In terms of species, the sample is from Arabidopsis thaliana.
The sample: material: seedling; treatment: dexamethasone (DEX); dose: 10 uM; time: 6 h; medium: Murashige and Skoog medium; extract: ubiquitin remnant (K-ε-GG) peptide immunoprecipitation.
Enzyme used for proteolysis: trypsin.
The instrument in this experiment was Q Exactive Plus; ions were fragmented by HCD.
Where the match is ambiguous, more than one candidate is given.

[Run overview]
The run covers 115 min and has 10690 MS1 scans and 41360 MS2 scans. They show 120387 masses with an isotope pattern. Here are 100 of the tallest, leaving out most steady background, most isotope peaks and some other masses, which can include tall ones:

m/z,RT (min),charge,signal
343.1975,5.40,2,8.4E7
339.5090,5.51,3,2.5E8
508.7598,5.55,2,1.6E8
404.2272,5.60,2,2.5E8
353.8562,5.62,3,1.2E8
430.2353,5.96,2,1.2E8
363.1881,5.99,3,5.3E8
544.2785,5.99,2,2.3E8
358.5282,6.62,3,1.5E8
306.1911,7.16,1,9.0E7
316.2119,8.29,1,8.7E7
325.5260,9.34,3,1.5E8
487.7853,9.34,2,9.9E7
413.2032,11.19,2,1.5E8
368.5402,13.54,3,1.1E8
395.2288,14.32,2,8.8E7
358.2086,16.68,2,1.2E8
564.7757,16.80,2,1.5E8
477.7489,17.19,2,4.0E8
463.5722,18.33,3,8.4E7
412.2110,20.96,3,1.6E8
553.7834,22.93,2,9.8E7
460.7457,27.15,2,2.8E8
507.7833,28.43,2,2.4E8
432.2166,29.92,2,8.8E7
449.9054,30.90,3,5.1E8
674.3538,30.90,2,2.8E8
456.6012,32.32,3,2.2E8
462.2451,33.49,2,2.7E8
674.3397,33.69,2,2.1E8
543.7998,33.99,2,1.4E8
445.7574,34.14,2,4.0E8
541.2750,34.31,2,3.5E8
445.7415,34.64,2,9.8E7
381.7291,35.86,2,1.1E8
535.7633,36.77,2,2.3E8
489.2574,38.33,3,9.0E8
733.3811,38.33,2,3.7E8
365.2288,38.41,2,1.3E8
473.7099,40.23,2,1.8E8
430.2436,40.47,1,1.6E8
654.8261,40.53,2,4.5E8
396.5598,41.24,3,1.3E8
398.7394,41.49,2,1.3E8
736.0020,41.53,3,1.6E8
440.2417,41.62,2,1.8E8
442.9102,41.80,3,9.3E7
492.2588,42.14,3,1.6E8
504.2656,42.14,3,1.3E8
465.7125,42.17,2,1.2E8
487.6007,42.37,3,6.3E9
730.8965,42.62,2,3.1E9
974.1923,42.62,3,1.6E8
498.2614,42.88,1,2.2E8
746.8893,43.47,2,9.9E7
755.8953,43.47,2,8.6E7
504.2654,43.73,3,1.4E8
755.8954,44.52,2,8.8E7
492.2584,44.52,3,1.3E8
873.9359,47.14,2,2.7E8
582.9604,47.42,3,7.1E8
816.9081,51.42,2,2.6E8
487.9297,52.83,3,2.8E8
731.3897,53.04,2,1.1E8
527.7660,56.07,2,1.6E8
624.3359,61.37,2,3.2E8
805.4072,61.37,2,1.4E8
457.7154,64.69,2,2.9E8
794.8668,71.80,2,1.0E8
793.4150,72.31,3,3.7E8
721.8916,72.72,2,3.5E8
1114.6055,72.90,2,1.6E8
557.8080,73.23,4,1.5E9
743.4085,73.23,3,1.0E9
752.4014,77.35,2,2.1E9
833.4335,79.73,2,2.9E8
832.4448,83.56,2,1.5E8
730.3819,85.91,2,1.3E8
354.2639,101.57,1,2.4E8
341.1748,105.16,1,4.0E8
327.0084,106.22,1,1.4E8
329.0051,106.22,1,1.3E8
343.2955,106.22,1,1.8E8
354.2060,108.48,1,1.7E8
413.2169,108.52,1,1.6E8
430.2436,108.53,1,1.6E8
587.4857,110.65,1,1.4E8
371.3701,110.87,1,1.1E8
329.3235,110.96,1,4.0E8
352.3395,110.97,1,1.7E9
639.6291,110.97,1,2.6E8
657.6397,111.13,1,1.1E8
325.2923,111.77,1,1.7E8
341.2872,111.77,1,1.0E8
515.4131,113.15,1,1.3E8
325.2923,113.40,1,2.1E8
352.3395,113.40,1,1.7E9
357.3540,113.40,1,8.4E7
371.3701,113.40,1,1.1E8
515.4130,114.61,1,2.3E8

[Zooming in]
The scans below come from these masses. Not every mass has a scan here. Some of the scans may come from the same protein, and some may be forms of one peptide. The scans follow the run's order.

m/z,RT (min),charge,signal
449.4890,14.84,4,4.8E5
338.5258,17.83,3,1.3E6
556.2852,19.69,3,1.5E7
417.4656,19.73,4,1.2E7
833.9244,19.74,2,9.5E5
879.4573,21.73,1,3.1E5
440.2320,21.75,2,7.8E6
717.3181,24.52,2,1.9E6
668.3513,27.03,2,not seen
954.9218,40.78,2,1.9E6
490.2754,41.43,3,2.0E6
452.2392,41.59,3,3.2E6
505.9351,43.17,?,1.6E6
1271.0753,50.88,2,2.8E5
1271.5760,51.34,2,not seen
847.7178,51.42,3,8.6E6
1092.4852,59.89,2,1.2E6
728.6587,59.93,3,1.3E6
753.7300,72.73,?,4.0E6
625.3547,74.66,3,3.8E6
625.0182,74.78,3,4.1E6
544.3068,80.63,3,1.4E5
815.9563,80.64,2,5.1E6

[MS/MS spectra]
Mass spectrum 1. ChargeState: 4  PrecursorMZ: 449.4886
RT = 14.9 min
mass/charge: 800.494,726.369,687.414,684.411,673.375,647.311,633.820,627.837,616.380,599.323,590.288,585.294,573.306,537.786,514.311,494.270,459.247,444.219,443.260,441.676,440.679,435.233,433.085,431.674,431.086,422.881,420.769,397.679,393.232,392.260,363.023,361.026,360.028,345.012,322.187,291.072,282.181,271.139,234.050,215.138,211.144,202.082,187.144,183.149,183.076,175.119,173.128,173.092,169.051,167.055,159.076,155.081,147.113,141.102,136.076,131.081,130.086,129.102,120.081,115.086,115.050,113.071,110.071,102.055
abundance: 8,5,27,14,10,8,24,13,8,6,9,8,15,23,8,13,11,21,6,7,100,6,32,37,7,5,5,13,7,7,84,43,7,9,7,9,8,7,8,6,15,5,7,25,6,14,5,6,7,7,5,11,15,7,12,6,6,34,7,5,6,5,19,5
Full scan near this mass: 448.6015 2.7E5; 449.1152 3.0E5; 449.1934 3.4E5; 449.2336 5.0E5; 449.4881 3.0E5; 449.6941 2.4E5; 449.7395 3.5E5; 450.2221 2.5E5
Leading candidate: KSAK[GG]PGGRPFGGPPGDR
Reliability: 35%
Runners-up: K[GG]SAKPGGRPFGGPPGDR, probability 35%
The doubt is over which residue is modified.
What each peak is (first sequence):
* 633.82 = y_13 2+
* 444.22 = y_4
* 175.12 = y_1
* 627.84 = b_12 2+
* 585.29 = y_12 2+
* 120.08 = immonium F
* 271.14 = y_5 2+
* 599.32 = b_11 2+
* 422.88 = y_13 3+

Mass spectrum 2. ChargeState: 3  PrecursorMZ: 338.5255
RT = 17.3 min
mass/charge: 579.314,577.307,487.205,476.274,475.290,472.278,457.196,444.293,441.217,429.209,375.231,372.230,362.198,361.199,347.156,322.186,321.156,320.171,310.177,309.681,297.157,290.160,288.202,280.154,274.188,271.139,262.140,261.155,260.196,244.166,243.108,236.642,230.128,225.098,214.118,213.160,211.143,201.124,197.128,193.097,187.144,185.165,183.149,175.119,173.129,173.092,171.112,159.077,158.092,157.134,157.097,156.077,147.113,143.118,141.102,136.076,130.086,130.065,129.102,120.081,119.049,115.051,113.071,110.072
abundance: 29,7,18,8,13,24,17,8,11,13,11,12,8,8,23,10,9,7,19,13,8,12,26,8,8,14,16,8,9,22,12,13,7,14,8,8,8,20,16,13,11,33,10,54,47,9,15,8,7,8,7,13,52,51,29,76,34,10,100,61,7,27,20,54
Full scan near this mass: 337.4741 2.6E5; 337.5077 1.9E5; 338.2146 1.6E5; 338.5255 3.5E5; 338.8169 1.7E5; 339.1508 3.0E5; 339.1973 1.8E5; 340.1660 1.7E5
Leading candidate: VLQNSPDLK
Reliability: 95%
What each peak is:
* 129.10 = y_1-H2O
* 147.11 = y_1
* 130.09 = y_1-NH3
* 185.17 = a_2
* 472.28 = y_4
* 236.64 = y_4 2+
* 260.20 = y_2
* 213.16 = b_2

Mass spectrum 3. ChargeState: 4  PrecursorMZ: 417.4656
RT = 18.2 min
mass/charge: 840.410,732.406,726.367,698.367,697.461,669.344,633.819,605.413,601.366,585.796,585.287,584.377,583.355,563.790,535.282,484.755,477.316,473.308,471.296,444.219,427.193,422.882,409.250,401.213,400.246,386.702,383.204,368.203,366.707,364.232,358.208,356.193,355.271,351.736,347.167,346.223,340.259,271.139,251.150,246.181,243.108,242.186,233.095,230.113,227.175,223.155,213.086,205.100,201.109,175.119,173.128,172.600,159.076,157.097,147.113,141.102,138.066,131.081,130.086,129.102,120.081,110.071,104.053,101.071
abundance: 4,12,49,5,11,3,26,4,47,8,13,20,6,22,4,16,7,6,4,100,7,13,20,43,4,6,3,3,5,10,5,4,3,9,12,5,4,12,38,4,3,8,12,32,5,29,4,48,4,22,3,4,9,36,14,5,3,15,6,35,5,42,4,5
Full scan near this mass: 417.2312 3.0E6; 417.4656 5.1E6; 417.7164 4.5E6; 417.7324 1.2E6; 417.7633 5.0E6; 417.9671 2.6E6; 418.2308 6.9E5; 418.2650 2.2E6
Leading candidate: SAK[GG]PGGRPFGGPPGDR
Reliability: 99%
What each peak is:
* 444.22 = y_4
* 401.21 = b_3
* 633.82 = y_13 2+
* 563.79 = b_11 2+
* 175.12 = y_1
* 131.08 = a_2
* 585.29 = y_12 2+
* 422.88 = y_13 3+
* 271.14 = y_5 2+
* 347.17 = y_3
* 159.08 = b_2
* 427.19 = y_4-NH3
* 120.08 = immonium F
* 201.11 = b_3 2+
* 535.28 = b_10 2+
* 383.20 = b_3-H2O
* 368.20 = int(PGGR)

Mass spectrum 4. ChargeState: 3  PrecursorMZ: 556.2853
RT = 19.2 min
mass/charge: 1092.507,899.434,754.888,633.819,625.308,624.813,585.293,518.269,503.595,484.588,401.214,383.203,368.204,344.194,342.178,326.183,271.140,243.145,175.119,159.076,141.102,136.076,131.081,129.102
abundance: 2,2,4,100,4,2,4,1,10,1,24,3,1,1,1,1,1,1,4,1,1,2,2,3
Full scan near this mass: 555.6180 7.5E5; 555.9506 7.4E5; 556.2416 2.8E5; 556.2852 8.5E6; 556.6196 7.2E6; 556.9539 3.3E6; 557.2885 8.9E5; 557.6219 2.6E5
Same neutral mass as scan 3, in a different charge state. The peaks in common include that scan's b_2, b_3, y_1, y_5 2+, y_12 2+ and y_13 2+.
Leading candidate: SAK[GG]PGGRPFGGPPGDR
Reliability: 90%
What each peak is:
* 633.82 = y_13 2+
* 401.21 = b_3
* 503.60 = y_14 3+
* 754.89 = y_14 2+
* 625.31 = y_13-NH3 2+
* 175.12 = y_1
* 585.29 = y_12 2+
* 383.20 = b_3-H2O
* 131.08 = a_2
* 899.43 = y_9
* 624.81 = y_13-H2O 2+
* 368.20 = int(PGGR)
* 159.08 = b_2
* 271.14 = y_5 2+

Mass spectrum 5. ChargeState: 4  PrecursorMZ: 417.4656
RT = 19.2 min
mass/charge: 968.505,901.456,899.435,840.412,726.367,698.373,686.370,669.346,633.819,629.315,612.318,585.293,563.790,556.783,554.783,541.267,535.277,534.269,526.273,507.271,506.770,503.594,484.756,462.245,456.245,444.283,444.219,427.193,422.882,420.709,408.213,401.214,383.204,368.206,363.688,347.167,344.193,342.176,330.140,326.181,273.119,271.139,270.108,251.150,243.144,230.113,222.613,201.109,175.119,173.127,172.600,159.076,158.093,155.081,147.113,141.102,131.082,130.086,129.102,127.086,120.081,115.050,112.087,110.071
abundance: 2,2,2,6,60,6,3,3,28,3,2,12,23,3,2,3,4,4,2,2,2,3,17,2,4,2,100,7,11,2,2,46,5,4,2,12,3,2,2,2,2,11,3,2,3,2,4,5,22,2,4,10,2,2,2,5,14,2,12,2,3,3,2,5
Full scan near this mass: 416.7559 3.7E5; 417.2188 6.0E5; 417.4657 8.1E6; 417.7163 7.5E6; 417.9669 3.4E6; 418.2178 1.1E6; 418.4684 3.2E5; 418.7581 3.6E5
The same precursor as scan 3. The peaks in common include scan 3's b_11 2+, y_1, y_3, y_4, y_5 2+, y_12 2+, y_13 2+ and y_13 3+.
Leading candidate: SAK[GG]PGGRPFGGPPGDR
Reliability: 99%
What each peak is:
* 444.22 = y_4
* 401.21 = b_3
* 633.82 = y_13 2+
* 563.79 = b_11 2+
* 175.12 = y_1
* 131.08 = a_2
* 585.29 = y_12 2+
* 347.17 = y_3
* 271.14 = y_5 2+
* 422.88 = y_13 3+
* 159.08 = b_2
* 427.19 = y_4-NH3
* 383.20 = b_3-H2O
* 201.11 = b_3 2+
* 535.28 = b_10 2+
* 222.61 = y_4 2+
* 368.21 = int(PGGR)
* 541.27 = y_5
* 115.05 = int(GG)
* 270.11 = int(PGD)
* 503.59 = y_14 3+
* 556.78 = y_11 2+
* 120.08 = immonium F
* 899.44 = y_9
* 112.09 = immonium R-NH3
* 155.08 = int(PG)
* 554.78 = b_11-H2O 2+
* 507.27 = b_9 2+ 13C
* 158.09 = y_1-NH3
* 127.09 = int(PG-CO)
* 273.12 = y_2-NH3
* 506.77 = b_9 2+
* 526.27 = b_10-H2O 2+
* 330.14 = y_3-NH3

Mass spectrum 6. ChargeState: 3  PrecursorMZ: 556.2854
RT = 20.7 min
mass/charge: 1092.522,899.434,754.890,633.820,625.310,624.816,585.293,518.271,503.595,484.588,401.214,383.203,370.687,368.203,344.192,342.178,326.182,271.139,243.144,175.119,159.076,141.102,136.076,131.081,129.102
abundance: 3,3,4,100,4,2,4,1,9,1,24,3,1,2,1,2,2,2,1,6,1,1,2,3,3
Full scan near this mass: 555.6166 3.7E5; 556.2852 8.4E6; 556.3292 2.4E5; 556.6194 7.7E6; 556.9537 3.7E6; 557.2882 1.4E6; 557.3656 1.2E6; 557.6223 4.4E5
The same precursor as scan 4, but 2 min later. Shared peaks include scan 4's b_3, y_1, y_5 2+, y_9, y_12 2+, y_13 2+, y_14 2+ and y_14 3+.
Leading candidate: SAK[GG]PGGRPFGGPPGDR
Reliability: 90%
What each peak is:
* 633.82 = y_13 2+
* 401.21 = b_3
* 503.60 = y_14 3+
* 175.12 = y_1
* 585.29 = y_12 2+
* 754.89 = y_14 2+
* 625.31 = y_13-NH3 2+
* 131.08 = a_2
* 899.43 = y_9
* 383.20 = b_3-H2O
* 624.82 = y_13-H2O 2+
* 368.20 = int(PGGR)
* 271.14 = y_5 2+
* 159.08 = b_2

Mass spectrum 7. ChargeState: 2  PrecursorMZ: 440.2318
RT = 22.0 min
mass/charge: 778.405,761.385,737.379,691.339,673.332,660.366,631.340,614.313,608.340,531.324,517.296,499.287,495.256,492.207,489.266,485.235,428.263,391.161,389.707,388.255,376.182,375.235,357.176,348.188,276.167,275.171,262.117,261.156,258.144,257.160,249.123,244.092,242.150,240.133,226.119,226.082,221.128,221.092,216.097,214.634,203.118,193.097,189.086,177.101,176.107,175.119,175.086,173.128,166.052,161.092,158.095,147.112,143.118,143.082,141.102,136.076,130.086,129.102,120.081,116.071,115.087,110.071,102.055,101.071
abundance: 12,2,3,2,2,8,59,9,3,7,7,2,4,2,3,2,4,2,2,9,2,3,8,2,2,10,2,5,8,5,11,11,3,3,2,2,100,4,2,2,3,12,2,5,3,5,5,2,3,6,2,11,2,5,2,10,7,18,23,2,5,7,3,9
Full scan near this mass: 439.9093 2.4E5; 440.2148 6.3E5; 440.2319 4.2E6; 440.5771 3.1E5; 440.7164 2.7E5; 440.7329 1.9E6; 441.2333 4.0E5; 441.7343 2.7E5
Leading candidate: TFNELQK
Reliability: 99%
What each peak is:
* 221.13 = a_2
* 631.34 = y_5
* 120.08 = immonium F
* 129.10 = y_1-H2O
* 778.41 = y_6
* 244.09 = int(NE)
* 147.11 = y_1
* 249.12 = b_2
* 275.17 = y_2
* 388.26 = y_3
* 614.31 = y_5-NH3
* 101.07 = immonium Q
* 357.18 = int(NEL)
* 258.14 = y_2-NH3
* 130.09 = y_1-NH3
* 517.30 = y_4
* 257.16 = y_2-H2O
* 102.06 = immonium E
* 242.15 = int(LQ)
* 262.12 = int(FN)
* 389.71 = y_6 2+
* 761.39 = y_6-NH3
* 485.24 = int(NELQ)
* 391.16 = int(FNE)
* 216.10 = int(NE-CO)
* 492.21 = b_4
* 226.08 = int(NE-H2O)
* 499.29 = y_4-H2O

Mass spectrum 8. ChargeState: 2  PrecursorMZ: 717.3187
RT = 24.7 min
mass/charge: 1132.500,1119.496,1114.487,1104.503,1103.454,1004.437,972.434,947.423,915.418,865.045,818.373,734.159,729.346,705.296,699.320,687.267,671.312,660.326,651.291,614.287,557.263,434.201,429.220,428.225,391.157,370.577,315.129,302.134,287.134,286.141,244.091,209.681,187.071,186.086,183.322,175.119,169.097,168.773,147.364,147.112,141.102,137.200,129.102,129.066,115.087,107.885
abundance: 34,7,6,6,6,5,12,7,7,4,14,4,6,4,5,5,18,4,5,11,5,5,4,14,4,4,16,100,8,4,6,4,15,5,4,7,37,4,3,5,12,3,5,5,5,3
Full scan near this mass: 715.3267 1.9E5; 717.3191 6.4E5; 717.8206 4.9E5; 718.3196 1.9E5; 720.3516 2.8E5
Leading candidate: AGGEFGGEK[GG]GGAPAD
Reliability: 99%
What each peak is:
* 302.13 = y_3
* 169.10 = int(AP)
* 1132.50 = b_12
* 315.13 = b_4
* 187.07 = y_2-H2O
* 428.23 = int(K[GG]GGA)
* 141.10 = int(AP-CO)
* 972.43 = y_10
* 287.13 = a_4
* 915.42 = y_9
* 947.42 = b_9
* 1119.50 = y_11
* 729.35 = y_7
* 244.09 = int(GGE)
* 1104.50 = a_12
* 1114.49 = b_12-H2O
* 687.27 = b_8-H2O
* 129.07 = b_2
* 1004.44 = b_10
* 186.09 = b_3
* 391.16 = int(GGEF)
* 705.30 = b_8

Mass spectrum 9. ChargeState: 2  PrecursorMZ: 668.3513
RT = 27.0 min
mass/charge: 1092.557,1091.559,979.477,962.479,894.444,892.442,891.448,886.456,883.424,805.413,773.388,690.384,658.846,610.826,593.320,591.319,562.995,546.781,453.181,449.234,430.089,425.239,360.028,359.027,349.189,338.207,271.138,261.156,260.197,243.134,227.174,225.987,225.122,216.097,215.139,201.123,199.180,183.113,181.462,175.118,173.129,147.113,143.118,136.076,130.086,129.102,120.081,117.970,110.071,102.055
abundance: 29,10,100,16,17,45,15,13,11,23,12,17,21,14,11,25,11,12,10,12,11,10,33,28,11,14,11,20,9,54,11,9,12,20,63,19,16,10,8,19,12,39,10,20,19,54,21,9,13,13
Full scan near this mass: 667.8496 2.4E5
Leading candidate: ELLSSDVSSK[GG]R as its M+1 isotope
Reliability: 99%
What each peak is:
* 979.48 = y_8
* 215.14 = a_2
* 243.13 = b_2
* 892.44 = y_7
* 1092.56 = y_9
* 591.32 = y_4
* 805.41 = y_6
* 658.85 = parent-H2O 2+
* 175.12 = y_1
* 201.12 = int(LS)
* 690.38 = y_5
* 199.18 = int(LL-CO)
* 338.21 = b_3-H2O
* 102.06 = a_1
* 173.13 = int(LS-CO)
* 225.12 = b_2-H2O
* 546.78 = y_9 2+
* 227.17 = int(LL)
* 425.24 = b_4-H2O
* 183.11 = int(LS-H2O)

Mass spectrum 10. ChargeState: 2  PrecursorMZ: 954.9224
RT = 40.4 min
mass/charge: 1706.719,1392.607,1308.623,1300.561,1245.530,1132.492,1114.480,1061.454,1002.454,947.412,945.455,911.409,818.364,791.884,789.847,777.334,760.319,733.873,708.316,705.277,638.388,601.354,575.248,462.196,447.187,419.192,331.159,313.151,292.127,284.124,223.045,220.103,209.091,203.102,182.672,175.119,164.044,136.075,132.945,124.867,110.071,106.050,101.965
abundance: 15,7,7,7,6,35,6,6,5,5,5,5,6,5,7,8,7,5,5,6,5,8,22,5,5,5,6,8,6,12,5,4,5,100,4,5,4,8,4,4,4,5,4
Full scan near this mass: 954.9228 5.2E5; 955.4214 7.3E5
Compared with scan 8, this peptide measures about 475.21 Da heavier. The peaks in common include scan 8's b_9 and b_12. Moved by the same mass: scan 8's y_3 to 777.33 (y_7 here).
Leading candidate: AGGEFGGEK[GG]GGAPADYQPS
Reliability: 99%
What each peak is:
* 203.10 = y_2
* 1132.49 = b_12
* 1706.72 = b_17
* 284.12 = int(PAD)
* 777.33 = y_7
* 136.08 = immonium Y
* 313.15 = y_3-H2O
* 760.32 = y_7-NH3
* 1300.56 = b_14
* 789.85 = b_16 2+
* 1114.48 = b_12-H2O
* 331.16 = y_3
* 1061.45 = b_11
* 705.28 = b_8
* 292.13 = int(YQ)
* 462.20 = b_5
* 947.41 = b_9
* 106.05 = y_1
* 447.19 = int(PADY)
* 708.32 = b_15 2+

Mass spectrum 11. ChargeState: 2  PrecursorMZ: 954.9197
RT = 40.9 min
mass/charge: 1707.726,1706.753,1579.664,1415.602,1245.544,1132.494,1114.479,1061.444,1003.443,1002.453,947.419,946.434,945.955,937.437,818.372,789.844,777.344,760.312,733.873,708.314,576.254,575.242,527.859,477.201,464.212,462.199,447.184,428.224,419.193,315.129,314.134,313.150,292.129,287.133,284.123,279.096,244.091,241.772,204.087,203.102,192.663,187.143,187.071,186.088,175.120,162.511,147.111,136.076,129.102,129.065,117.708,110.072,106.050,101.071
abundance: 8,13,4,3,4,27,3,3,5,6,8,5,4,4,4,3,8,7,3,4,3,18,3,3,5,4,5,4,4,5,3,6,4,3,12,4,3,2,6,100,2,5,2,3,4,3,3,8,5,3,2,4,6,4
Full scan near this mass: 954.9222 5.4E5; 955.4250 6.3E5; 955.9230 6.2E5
The same precursor as scan 10. The peaks in common include that scan's b_11, b_12, b_15 2+, b_16 2+, b_17, y_1, y_2 and y_7.
Leading candidate: AGGEFGGEK[GG]GGAPADYQPS
Reliability: 99%
What each peak is:
* 203.10 = y_2
* 1132.49 = b_12
* 575.24 = int(PADYQ)
* 1706.75 = b_17
* 284.12 = int(PAD)
* 947.42 = b_9
* 777.34 = y_7
* 136.08 = immonium Y
* 760.31 = y_7-NH3
* 106.05 = y_1
* 313.15 = y_3-H2O
* 315.13 = b_4
* 447.18 = int(PADY)
* 292.13 = int(YQ)
* 462.20 = b_5
* 279.10 = int(DY)
* 101.07 = a_2
* 708.31 = b_15 2+
* 428.22 = int(K[GG]GGA)
* 1114.48 = b_12-H2O
* 789.84 = b_16 2+
* 314.13 = y_3-NH3
* 1415.60 = b_15
* 287.13 = a_4
* 1061.44 = b_11
* 186.09 = b_3
* 129.07 = b_2
* 477.20 = y_4-NH3
* 244.09 = int(GGE)
* 187.07 = int(GE)

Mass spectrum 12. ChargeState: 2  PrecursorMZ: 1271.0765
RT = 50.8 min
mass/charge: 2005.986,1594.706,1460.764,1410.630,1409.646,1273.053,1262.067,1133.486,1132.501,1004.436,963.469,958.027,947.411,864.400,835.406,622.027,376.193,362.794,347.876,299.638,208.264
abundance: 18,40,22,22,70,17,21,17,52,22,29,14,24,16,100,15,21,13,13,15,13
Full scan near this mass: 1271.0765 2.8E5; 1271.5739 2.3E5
Relative to scan 10, the neutral mass is about 632.31 Da heavier. Recurring here: that scan's b_9 and b_12. Shifted by that mass: that scan's y_2 to 835.41 (y_8 here), y_3 to 963.47 (y_9 here), y_7 to 1409.65 (y_13 here).
Leading candidate: AGGEFGGEK[GG]GGAPADYQPSFQGSGR
Reliability: 90%
What each peak is:
* 835.41 = y_8
* 1409.65 = y_13
* 1132.50 = b_12
* 1594.71 = y_16
* 963.47 = y_9
* 947.41 = b_9
* 1004.44 = b_10
* 376.19 = y_4
* 1262.07 = parent-H2O 2+

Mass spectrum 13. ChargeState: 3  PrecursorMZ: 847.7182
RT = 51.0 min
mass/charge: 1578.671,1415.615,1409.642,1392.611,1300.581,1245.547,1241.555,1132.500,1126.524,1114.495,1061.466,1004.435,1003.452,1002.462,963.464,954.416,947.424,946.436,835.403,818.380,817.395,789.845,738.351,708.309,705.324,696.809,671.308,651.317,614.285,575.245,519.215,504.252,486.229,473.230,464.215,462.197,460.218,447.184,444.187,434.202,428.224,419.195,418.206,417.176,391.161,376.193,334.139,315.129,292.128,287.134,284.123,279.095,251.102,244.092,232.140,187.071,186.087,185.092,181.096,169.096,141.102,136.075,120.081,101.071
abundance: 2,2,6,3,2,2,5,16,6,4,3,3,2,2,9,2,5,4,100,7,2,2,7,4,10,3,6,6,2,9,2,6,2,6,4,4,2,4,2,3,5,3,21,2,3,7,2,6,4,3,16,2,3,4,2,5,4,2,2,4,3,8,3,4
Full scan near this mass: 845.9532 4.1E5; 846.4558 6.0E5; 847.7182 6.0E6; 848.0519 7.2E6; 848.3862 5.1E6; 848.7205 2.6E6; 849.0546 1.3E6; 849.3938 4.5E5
The same neutral mass as scan 12, in a different charge state and at about the same time. Shared peaks include that scan's b_9, b_10, b_12, y_4, y_8, y_9 and y_13.
Leading candidate: AGGEFGGEK[GG]GGAPADYQPSFQGSGR
Reliability: 99%
What each peak is:
* 835.40 = y_8
* 418.21 = y_8 2+
* 284.12 = int(PAD)
* 1132.50 = b_12
* 705.32 = y_13 2+
* 575.25 = int(PADYQ)
* 963.46 = y_9
* 136.08 = immonium Y
* 376.19 = y_4
* 738.35 = y_7
* 818.38 = y_8-NH3
* 1126.52 = y_10
* 315.13 = b_4
* 651.32 = y_6
* 473.23 = y_9-H2O 2+
* 504.25 = y_5
* 1409.64 = y_13
* 187.07 = int(GE)
* 428.22 = int(K[GG]GGA)
* 947.42 = b_9
* 1241.56 = y_11
* 244.09 = int(GGE)
* 1114.50 = b_12-H2O
* 186.09 = b_3
* 708.31 = b_15 2+
* 447.18 = int(PADY)
* 292.13 = int(YQ)
* 462.20 = b_5
* 169.10 = int(AP)
* 946.44 = y_9-NH3
* 101.07 = a_2
* 696.81 = y_13-NH3 2+
* 1004.44 = b_10
* 120.08 = immonium F
* 1392.61 = y_13-NH3
* 251.10 = int(DY-CO)
* 287.13 = a_4
* 391.16 = int(GGEF)
* 434.20 = a_5
* 1061.47 = b_11
* 141.10 = int(AP-CO)
* 1003.45 = y_19-NH3 2+
* 1415.62 = b_15
* 334.14 = int(GEF)
* 185.09 = int(PS)
* 817.40 = y_8-H2O
* 232.14 = y_2
* 486.23 = int(GGEK[GG])
* 519.22 = b_6
* 789.85 = b_16 2+
* 279.10 = int(DY)
* 1578.67 = b_16
* 1300.58 = b_14
* 460.22 = int(QPSF)
* 444.19 = b_5-H2O

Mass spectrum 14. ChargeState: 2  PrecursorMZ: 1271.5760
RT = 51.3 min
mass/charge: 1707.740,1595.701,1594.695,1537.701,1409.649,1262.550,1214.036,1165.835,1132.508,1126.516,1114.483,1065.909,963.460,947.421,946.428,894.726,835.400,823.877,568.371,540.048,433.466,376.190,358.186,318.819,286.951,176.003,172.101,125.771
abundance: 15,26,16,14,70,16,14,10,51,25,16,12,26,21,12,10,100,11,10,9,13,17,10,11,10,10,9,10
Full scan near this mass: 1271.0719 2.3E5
Leading candidate: AGGEFGGEK[GG]GGAPADYQPSFQGSGR as its M+1 isotope
Reliability: 90%
What each peak is:
* 835.40 = y_8
* 1409.65 = y_13
* 1132.51 = b_12
* 963.46 = y_9
* 1595.70 = y_16 13C
* 1126.52 = y_10
* 947.42 = b_9
* 376.19 = y_4
* 1262.55 = parent-NH3 2+
* 1594.70 = y_16
* 1114.48 = b_12-H2O
* 1537.70 = y_15
* 946.43 = y_9-NH3
* 358.19 = y_4-H2O

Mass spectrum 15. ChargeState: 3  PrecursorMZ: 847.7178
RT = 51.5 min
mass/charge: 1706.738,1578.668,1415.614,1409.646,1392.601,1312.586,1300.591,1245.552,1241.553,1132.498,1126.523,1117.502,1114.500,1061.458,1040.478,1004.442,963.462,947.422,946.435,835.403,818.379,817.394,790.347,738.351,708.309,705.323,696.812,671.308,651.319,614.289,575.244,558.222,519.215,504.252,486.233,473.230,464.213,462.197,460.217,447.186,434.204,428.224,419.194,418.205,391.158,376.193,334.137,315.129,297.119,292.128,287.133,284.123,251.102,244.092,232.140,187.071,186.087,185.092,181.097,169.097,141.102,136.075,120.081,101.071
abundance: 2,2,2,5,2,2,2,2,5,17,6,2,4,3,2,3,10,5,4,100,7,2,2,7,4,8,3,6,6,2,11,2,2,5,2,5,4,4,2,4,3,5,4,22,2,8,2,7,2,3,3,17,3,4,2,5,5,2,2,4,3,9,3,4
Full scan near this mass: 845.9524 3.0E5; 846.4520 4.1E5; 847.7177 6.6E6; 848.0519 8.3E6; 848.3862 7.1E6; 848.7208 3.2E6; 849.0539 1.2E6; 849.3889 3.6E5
Same precursor as scan 13. The peaks in common include that scan's y_7, y_8, y_8 2+, y_9, y_10, y_11, y_13 and y_13 2+.
Leading candidate: AGGEFGGEK[GG]GGAPADYQPSFQGSGR
Reliability: 99%
What each peak is:
* 835.40 = y_8
* 418.21 = y_8 2+
* 284.12 = int(PAD)
* 1132.50 = b_12
* 575.24 = int(PADYQ)
* 963.46 = y_9
* 136.08 = immonium Y
* 705.32 = y_13 2+
* 376.19 = y_4
* 738.35 = y_7
* 315.13 = b_4
* 818.38 = y_8-NH3
* 651.32 = y_6
* 1126.52 = y_10
* 947.42 = b_9
* 428.22 = int(K[GG]GGA)
* 504.25 = y_5
* 1409.65 = y_13
* 187.07 = int(GE)
* 473.23 = y_9-H2O 2+
* 1241.55 = y_11
* 186.09 = b_3
* 244.09 = int(GGE)
* 447.19 = int(PADY)
* 946.44 = y_9-NH3
* 462.20 = b_5
* 169.10 = int(AP)
* 101.07 = a_2
* 708.31 = b_15 2+
* 292.13 = int(YQ)
* 287.13 = a_4
* 1004.44 = b_10
* 120.08 = immonium F
* 696.81 = y_13-NH3 2+
* 434.20 = a_5
* 1061.46 = b_11
* 141.10 = int(AP-CO)
* 1392.60 = y_13-NH3
* 185.09 = int(PS)
* 1312.59 = y_12
* 817.39 = y_8-H2O
* 1578.67 = b_16
* 1300.59 = b_14
* 1415.61 = b_15
* 334.14 = int(GEF)
* 391.16 = int(GGEF)
* 460.22 = int(QPSF)
* 519.22 = b_6
* 297.12 = b_4-H2O
* 232.14 = y_2
* 1040.48 = y_20 2+
* 1706.74 = b_17

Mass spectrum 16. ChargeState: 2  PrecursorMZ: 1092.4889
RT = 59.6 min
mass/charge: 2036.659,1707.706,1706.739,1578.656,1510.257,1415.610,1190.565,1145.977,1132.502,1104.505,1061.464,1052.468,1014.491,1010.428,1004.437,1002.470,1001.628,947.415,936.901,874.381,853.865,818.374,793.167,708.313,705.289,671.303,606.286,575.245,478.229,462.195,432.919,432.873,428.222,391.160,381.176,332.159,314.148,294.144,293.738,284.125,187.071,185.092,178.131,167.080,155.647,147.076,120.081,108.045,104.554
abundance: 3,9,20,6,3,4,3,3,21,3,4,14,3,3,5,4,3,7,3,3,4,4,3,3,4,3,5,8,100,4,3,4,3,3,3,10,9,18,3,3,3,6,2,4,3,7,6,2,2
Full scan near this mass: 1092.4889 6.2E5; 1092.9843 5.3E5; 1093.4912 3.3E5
Against scan 10, the neutral mass is about 275.13 Da heavier. Recurring here: scan 10's b_5, b_8, b_9, b_11, b_12, b_15 2+ and b_17. Moved by the same mass: that scan's y_1 to 381.18 (y_3 here), y_2 to 478.23 (y_4 here), y_3 to 606.29 (y_5 here), y_7 to 1052.47 (y_9 here).
Leading candidate: AGGEFGGEK[GG]GGAPADYQPSFQ
Reliability: 99%
What each peak is:
* 478.23 = y_4
* 1132.50 = b_12
* 1706.74 = b_17
* 294.14 = y_2
* 1052.47 = y_9
* 332.16 = int(PSF)
* 314.15 = int(PSF-H2O)
* 575.25 = int(PADYQ)
* 147.08 = y_1
* 947.42 = b_9
* 1578.66 = b_16
* 120.08 = immonium F
* 185.09 = int(PS)
* 606.29 = y_5
* 1004.44 = b_10
* 853.87 = b_17 2+
* 1415.61 = b_15
* 167.08 = int(PS-H2O)
* 1061.46 = b_11
* 705.29 = b_8
* 462.20 = b_5
* 708.31 = b_15 2+
* 284.13 = int(PAD)
* 936.90 = b_19-H2O 2+
* 428.22 = int(K[GG]GGA)
* 381.18 = y_3
* 1104.51 = a_12
* 1010.43 = b_20-H2O 2+
* 391.16 = int(GGEF)
* 187.07 = int(GE)

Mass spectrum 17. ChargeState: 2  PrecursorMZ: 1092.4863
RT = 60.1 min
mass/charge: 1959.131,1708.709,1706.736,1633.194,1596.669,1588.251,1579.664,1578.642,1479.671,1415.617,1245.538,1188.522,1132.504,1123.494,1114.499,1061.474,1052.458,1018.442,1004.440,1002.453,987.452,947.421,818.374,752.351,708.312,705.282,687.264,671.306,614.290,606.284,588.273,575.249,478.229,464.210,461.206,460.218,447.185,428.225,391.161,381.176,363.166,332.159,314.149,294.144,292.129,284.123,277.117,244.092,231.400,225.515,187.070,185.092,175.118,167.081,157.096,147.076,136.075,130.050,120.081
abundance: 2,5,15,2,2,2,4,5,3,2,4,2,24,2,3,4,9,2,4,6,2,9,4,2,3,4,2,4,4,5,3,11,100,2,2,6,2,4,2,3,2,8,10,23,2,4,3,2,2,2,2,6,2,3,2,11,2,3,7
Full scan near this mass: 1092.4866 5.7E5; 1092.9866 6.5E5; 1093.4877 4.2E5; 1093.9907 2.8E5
The same precursor as scan 16. Shared peaks include scan 16's b_15 2+, b_17, y_1, y_2, y_3, y_4, y_5 and y_9.
Leading candidate: AGGEFGGEK[GG]GGAPADYQPSFQ
Reliability: 99%
What each peak is:
* 478.23 = y_4
* 1132.50 = b_12
* 294.14 = y_2
* 1706.74 = b_17
* 575.25 = int(PADYQ)
* 147.08 = y_1
* 314.15 = int(PSF-H2O)
* 1052.46 = y_9
* 947.42 = b_9
* 332.16 = int(PSF)
* 120.08 = immonium F
* 460.22 = y_4-H2O
* 185.09 = int(PS)
* 606.28 = y_5
* 705.28 = b_8
* 1004.44 = b_10
* 428.23 = int(K[GG]GGA)
* 284.12 = int(PAD)
* 588.27 = y_5-H2O
* 381.18 = y_3
* 130.05 = y_1-NH3
* 277.12 = y_2-NH3
* 1479.67 = y_13
* 1114.50 = b_12-H2O
* 708.31 = b_15 2+
* 167.08 = int(PS-H2O)
* 363.17 = y_3-H2O
* 1415.62 = b_15
* 391.16 = int(GGEF)
* 461.21 = y_4-NH3
* 1123.49 = y_10
* 292.13 = int(YQ)
* 447.19 = int(PADY)
* 244.09 = int(GGE)
* 187.07 = int(GE)
* 157.10 = int(PS-CO)
* 136.08 = immonium Y

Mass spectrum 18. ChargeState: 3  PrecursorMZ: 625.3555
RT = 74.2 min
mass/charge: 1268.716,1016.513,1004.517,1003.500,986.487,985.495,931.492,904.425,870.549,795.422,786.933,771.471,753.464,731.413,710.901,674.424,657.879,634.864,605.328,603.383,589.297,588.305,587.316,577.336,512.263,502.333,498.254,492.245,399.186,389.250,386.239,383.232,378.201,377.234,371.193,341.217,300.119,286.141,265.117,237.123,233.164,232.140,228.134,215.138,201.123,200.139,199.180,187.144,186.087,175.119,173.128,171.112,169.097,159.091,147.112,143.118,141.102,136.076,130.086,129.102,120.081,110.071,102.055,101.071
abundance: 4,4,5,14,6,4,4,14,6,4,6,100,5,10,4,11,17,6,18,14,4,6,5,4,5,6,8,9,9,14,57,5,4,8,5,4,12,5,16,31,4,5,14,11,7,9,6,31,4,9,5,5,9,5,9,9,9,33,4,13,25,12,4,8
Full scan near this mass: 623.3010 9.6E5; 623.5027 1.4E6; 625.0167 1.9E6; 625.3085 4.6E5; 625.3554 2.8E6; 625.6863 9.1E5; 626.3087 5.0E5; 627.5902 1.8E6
Leading candidate: TYLNLPSDVVPATLK[GG]K as its M+1 isotope
Reliability: 99%
What each peak is:
* 771.47 = y_6
* 386.24 = y_6 2+
* 136.08 = immonium Y
* 187.14 = int(TL-CO)
* 237.12 = a_2
* 605.33 = b_5
* 265.12 = b_2
* 228.13 = int(LN)
* 603.38 = y_4
* 1003.50 = b_9
* 389.25 = y_2
* 129.10 = y_1-H2O
* 300.12 = int(PSD)
* 674.42 = y_5
* 215.14 = int(TL)
* 399.19 = int(PSDV)
* 492.25 = b_4
* 141.10 = int(PA-CO)
* 169.10 = int(PA)
* 147.11 = y_1
* 200.14 = int(LN-CO)
* 377.23 = y_6-H2O 2+
* 498.25 = int(PSDVV)
* 588.31 = b_5-NH3
* 634.86 = y_11 2+
* 502.33 = y_3
* 986.49 = b_9-NH3
* 753.46 = y_6-H2O
* 587.32 = b_5-H2O
* 130.09 = y_1-NH3
* 341.22 = int(LNL)
* 1268.72 = y_11
* 577.34 = y_10-H2O 2+
* 985.50 = b_9-H2O
* 378.20 = b_3

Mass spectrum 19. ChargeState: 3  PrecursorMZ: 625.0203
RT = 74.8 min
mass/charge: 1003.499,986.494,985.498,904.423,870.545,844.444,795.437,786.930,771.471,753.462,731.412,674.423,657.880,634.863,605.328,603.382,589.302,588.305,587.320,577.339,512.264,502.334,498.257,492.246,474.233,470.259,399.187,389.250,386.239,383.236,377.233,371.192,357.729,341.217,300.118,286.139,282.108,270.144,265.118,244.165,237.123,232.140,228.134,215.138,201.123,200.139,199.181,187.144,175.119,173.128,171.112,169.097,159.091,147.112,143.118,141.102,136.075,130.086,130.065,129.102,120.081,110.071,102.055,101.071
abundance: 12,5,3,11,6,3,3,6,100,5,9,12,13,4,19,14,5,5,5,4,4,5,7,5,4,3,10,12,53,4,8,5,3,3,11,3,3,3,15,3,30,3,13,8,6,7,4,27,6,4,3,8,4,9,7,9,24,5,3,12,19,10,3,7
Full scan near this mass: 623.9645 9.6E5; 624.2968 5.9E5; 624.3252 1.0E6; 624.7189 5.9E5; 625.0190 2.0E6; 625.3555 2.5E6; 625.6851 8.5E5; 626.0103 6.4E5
Leading candidate: TYLNLPSDVVPATLK[GG]K
Reliability: 99%
What each peak is:
* 771.47 = y_6
* 386.24 = y_6 2+
* 237.12 = a_2
* 187.14 = int(TL-CO)
* 136.08 = immonium Y
* 605.33 = b_5
* 265.12 = b_2
* 603.38 = y_4
* 228.13 = int(LN)
* 389.25 = y_2
* 1003.50 = b_9
* 129.10 = y_1-H2O
* 674.42 = y_5
* 300.12 = int(PSD)
* 399.19 = int(PSDV)
* 141.10 = int(PA-CO)
* 147.11 = y_1
* 169.10 = int(PA)
* 215.14 = int(TL)
* 377.23 = y_6-H2O 2+
* 498.26 = int(PSDVV)
* 200.14 = int(LN-CO)
* 870.55 = y_7
* 753.46 = y_6-H2O
* 588.31 = b_5-NH3
* 492.25 = b_4
* 502.33 = y_3
* 587.32 = b_5-H2O
* 130.09 = y_1-NH3
* 634.86 = y_11 2+
* 474.23 = b_4-H2O
* 985.50 = b_9-H2O
* 270.14 = int(PAT)
* 282.11 = int(PSD-H2O)
* 341.22 = int(LNL)

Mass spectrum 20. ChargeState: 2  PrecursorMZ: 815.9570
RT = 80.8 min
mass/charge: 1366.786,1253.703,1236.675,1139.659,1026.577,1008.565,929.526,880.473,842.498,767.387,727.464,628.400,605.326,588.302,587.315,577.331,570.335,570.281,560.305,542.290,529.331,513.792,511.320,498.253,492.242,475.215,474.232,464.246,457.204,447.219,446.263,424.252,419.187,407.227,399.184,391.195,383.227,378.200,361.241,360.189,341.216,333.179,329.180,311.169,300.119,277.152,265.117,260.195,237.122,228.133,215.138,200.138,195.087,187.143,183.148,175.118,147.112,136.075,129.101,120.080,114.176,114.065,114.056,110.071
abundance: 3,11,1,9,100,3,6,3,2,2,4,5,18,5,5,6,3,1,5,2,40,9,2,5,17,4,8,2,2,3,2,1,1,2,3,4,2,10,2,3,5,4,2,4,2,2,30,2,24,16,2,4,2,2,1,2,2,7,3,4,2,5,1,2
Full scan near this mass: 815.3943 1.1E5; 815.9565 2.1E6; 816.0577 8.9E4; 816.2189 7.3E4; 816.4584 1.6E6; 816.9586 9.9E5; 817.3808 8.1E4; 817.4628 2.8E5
Relative to scan 19, the neutral mass is about 242.14 Da lighter. Shared peaks include that scan's b_2, b_4, b_5 and y_1. Shifted by that mass, divided by the ion's charge: scan 19's y_3 to 260.20 (y_2 here), y_4 to 361.24 (y_3 here), y_6 to 529.33 (y_5 here), y_7 to 628.40 (y_6 here), y_11 2+ to 513.79 (y_10 2+ here).
Leading candidate: TYLNLPSDVVPATLK
Reliability: 99%
What each peak is:
* 1026.58 = y_10
* 529.33 = y_5
* 265.12 = b_2
* 237.12 = a_2
* 605.33 = b_5
* 492.24 = b_4
* 228.13 = int(LN)
* 1253.70 = y_12
* 378.20 = b_3
* 513.79 = y_10 2+
* 1139.66 = y_11
* 474.23 = b_4-H2O
* 136.08 = immonium Y
* 577.33 = a_5
* 929.53 = y_9
* 628.40 = y_6
* 588.30 = b_5-NH3
* 587.32 = b_5-H2O
* 498.25 = int(PSDVV)
* 341.22 = int(LNL)
* 200.14 = int(LN-CO)
* 391.20 = int(YLN)
* 475.22 = b_4-NH3
* 727.46 = y_7
* 129.10 = y_1-H2O
* 399.18 = int(PSDV)
* 360.19 = b_3-H2O
* 1366.79 = y_13
* 570.34 = y_11 2+
* 1008.57 = y_10-H2O
* 215.14 = int(TL)
* 147.11 = y_1
* 511.32 = y_5-H2O
* 842.50 = y_8
* 187.14 = int(TL-CO)
* 260.20 = y_2
* 361.24 = y_3
* 464.25 = a_4
* 300.12 = int(PSD)
* 277.15 = int(YL)
* 383.23 = int(PATL)
* 1236.68 = y_12-NH3

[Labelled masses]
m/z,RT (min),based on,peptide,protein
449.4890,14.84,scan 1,KSAK[GG]PGGRPFGGPPGDR (only a guess),"RPS10C (or a close relative), if the peptide is right"
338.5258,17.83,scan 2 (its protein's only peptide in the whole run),VLQNSPDLK,At3g03360 (or a close relative) (rests on one peptide)
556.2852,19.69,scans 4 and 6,SAK[GG]PGGRPFGGPPGDR,RPS10C (or a close relative)
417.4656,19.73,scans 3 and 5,SAK[GG]PGGRPFGGPPGDR,RPS10C (or a close relative)
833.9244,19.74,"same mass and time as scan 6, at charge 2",SAK[GG]PGGRPFGGPPGDR,RPS10C (or a close relative)
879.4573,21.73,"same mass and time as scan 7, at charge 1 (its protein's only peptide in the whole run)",TFNELQK,CBSX2 (rests on one peptide)
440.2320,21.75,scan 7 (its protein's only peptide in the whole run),TFNELQK,CBSX2 (rests on one peptide)
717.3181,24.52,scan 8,AGGEFGGEK[GG]GGAPAD,RPS10C
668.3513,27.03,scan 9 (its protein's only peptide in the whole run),ELLSSDVSSK[GG]R as its M+1 isotope,hypothetical protein (A0A7G2ELC1) (rests on one peptide)
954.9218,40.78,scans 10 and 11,AGGEFGGEK[GG]GGAPADYQPS,RPS10C
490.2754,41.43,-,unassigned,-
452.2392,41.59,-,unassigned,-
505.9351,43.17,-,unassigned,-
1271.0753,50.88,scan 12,AGGEFGGEK[GG]GGAPADYQPSFQGSGR,RPS10C
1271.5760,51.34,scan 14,AGGEFGGEK[GG]GGAPADYQPSFQGSGR as its M+1 isotope,RPS10C
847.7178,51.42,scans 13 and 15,AGGEFGGEK[GG]GGAPADYQPSFQGSGR,RPS10C
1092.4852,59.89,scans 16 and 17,AGGEFGGEK[GG]GGAPADYQPSFQ,RPS10C
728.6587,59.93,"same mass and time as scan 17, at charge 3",AGGEFGGEK[GG]GGAPADYQPSFQ,RPS10C
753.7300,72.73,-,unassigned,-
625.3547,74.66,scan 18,TYLNLPSDVVPATLK[GG]K as its M+1 isotope,RPS10C (or a close relative)
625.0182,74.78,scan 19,TYLNLPSDVVPATLK[GG]K,RPS10C (or a close relative)
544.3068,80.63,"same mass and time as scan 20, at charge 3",TYLNLPSDVVPATLK,RPS10C (or a close relative)
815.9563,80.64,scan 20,TYLNLPSDVVPATLK,RPS10C (or a close relative)

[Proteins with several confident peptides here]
- Scans 3, 4, 5, 6, 8, 10, 11, 12, 13, 14, 15, 16, 17, 18, 19 and 20: 7 peptides of Small ribosomal subunit protein eS10x (RPS10C, Q9LTF2). These scans cover residues 78-109 and 135-159 of its 179 residues. 3 of the peptides could also come from a close relative. Scan 1 may belong here too.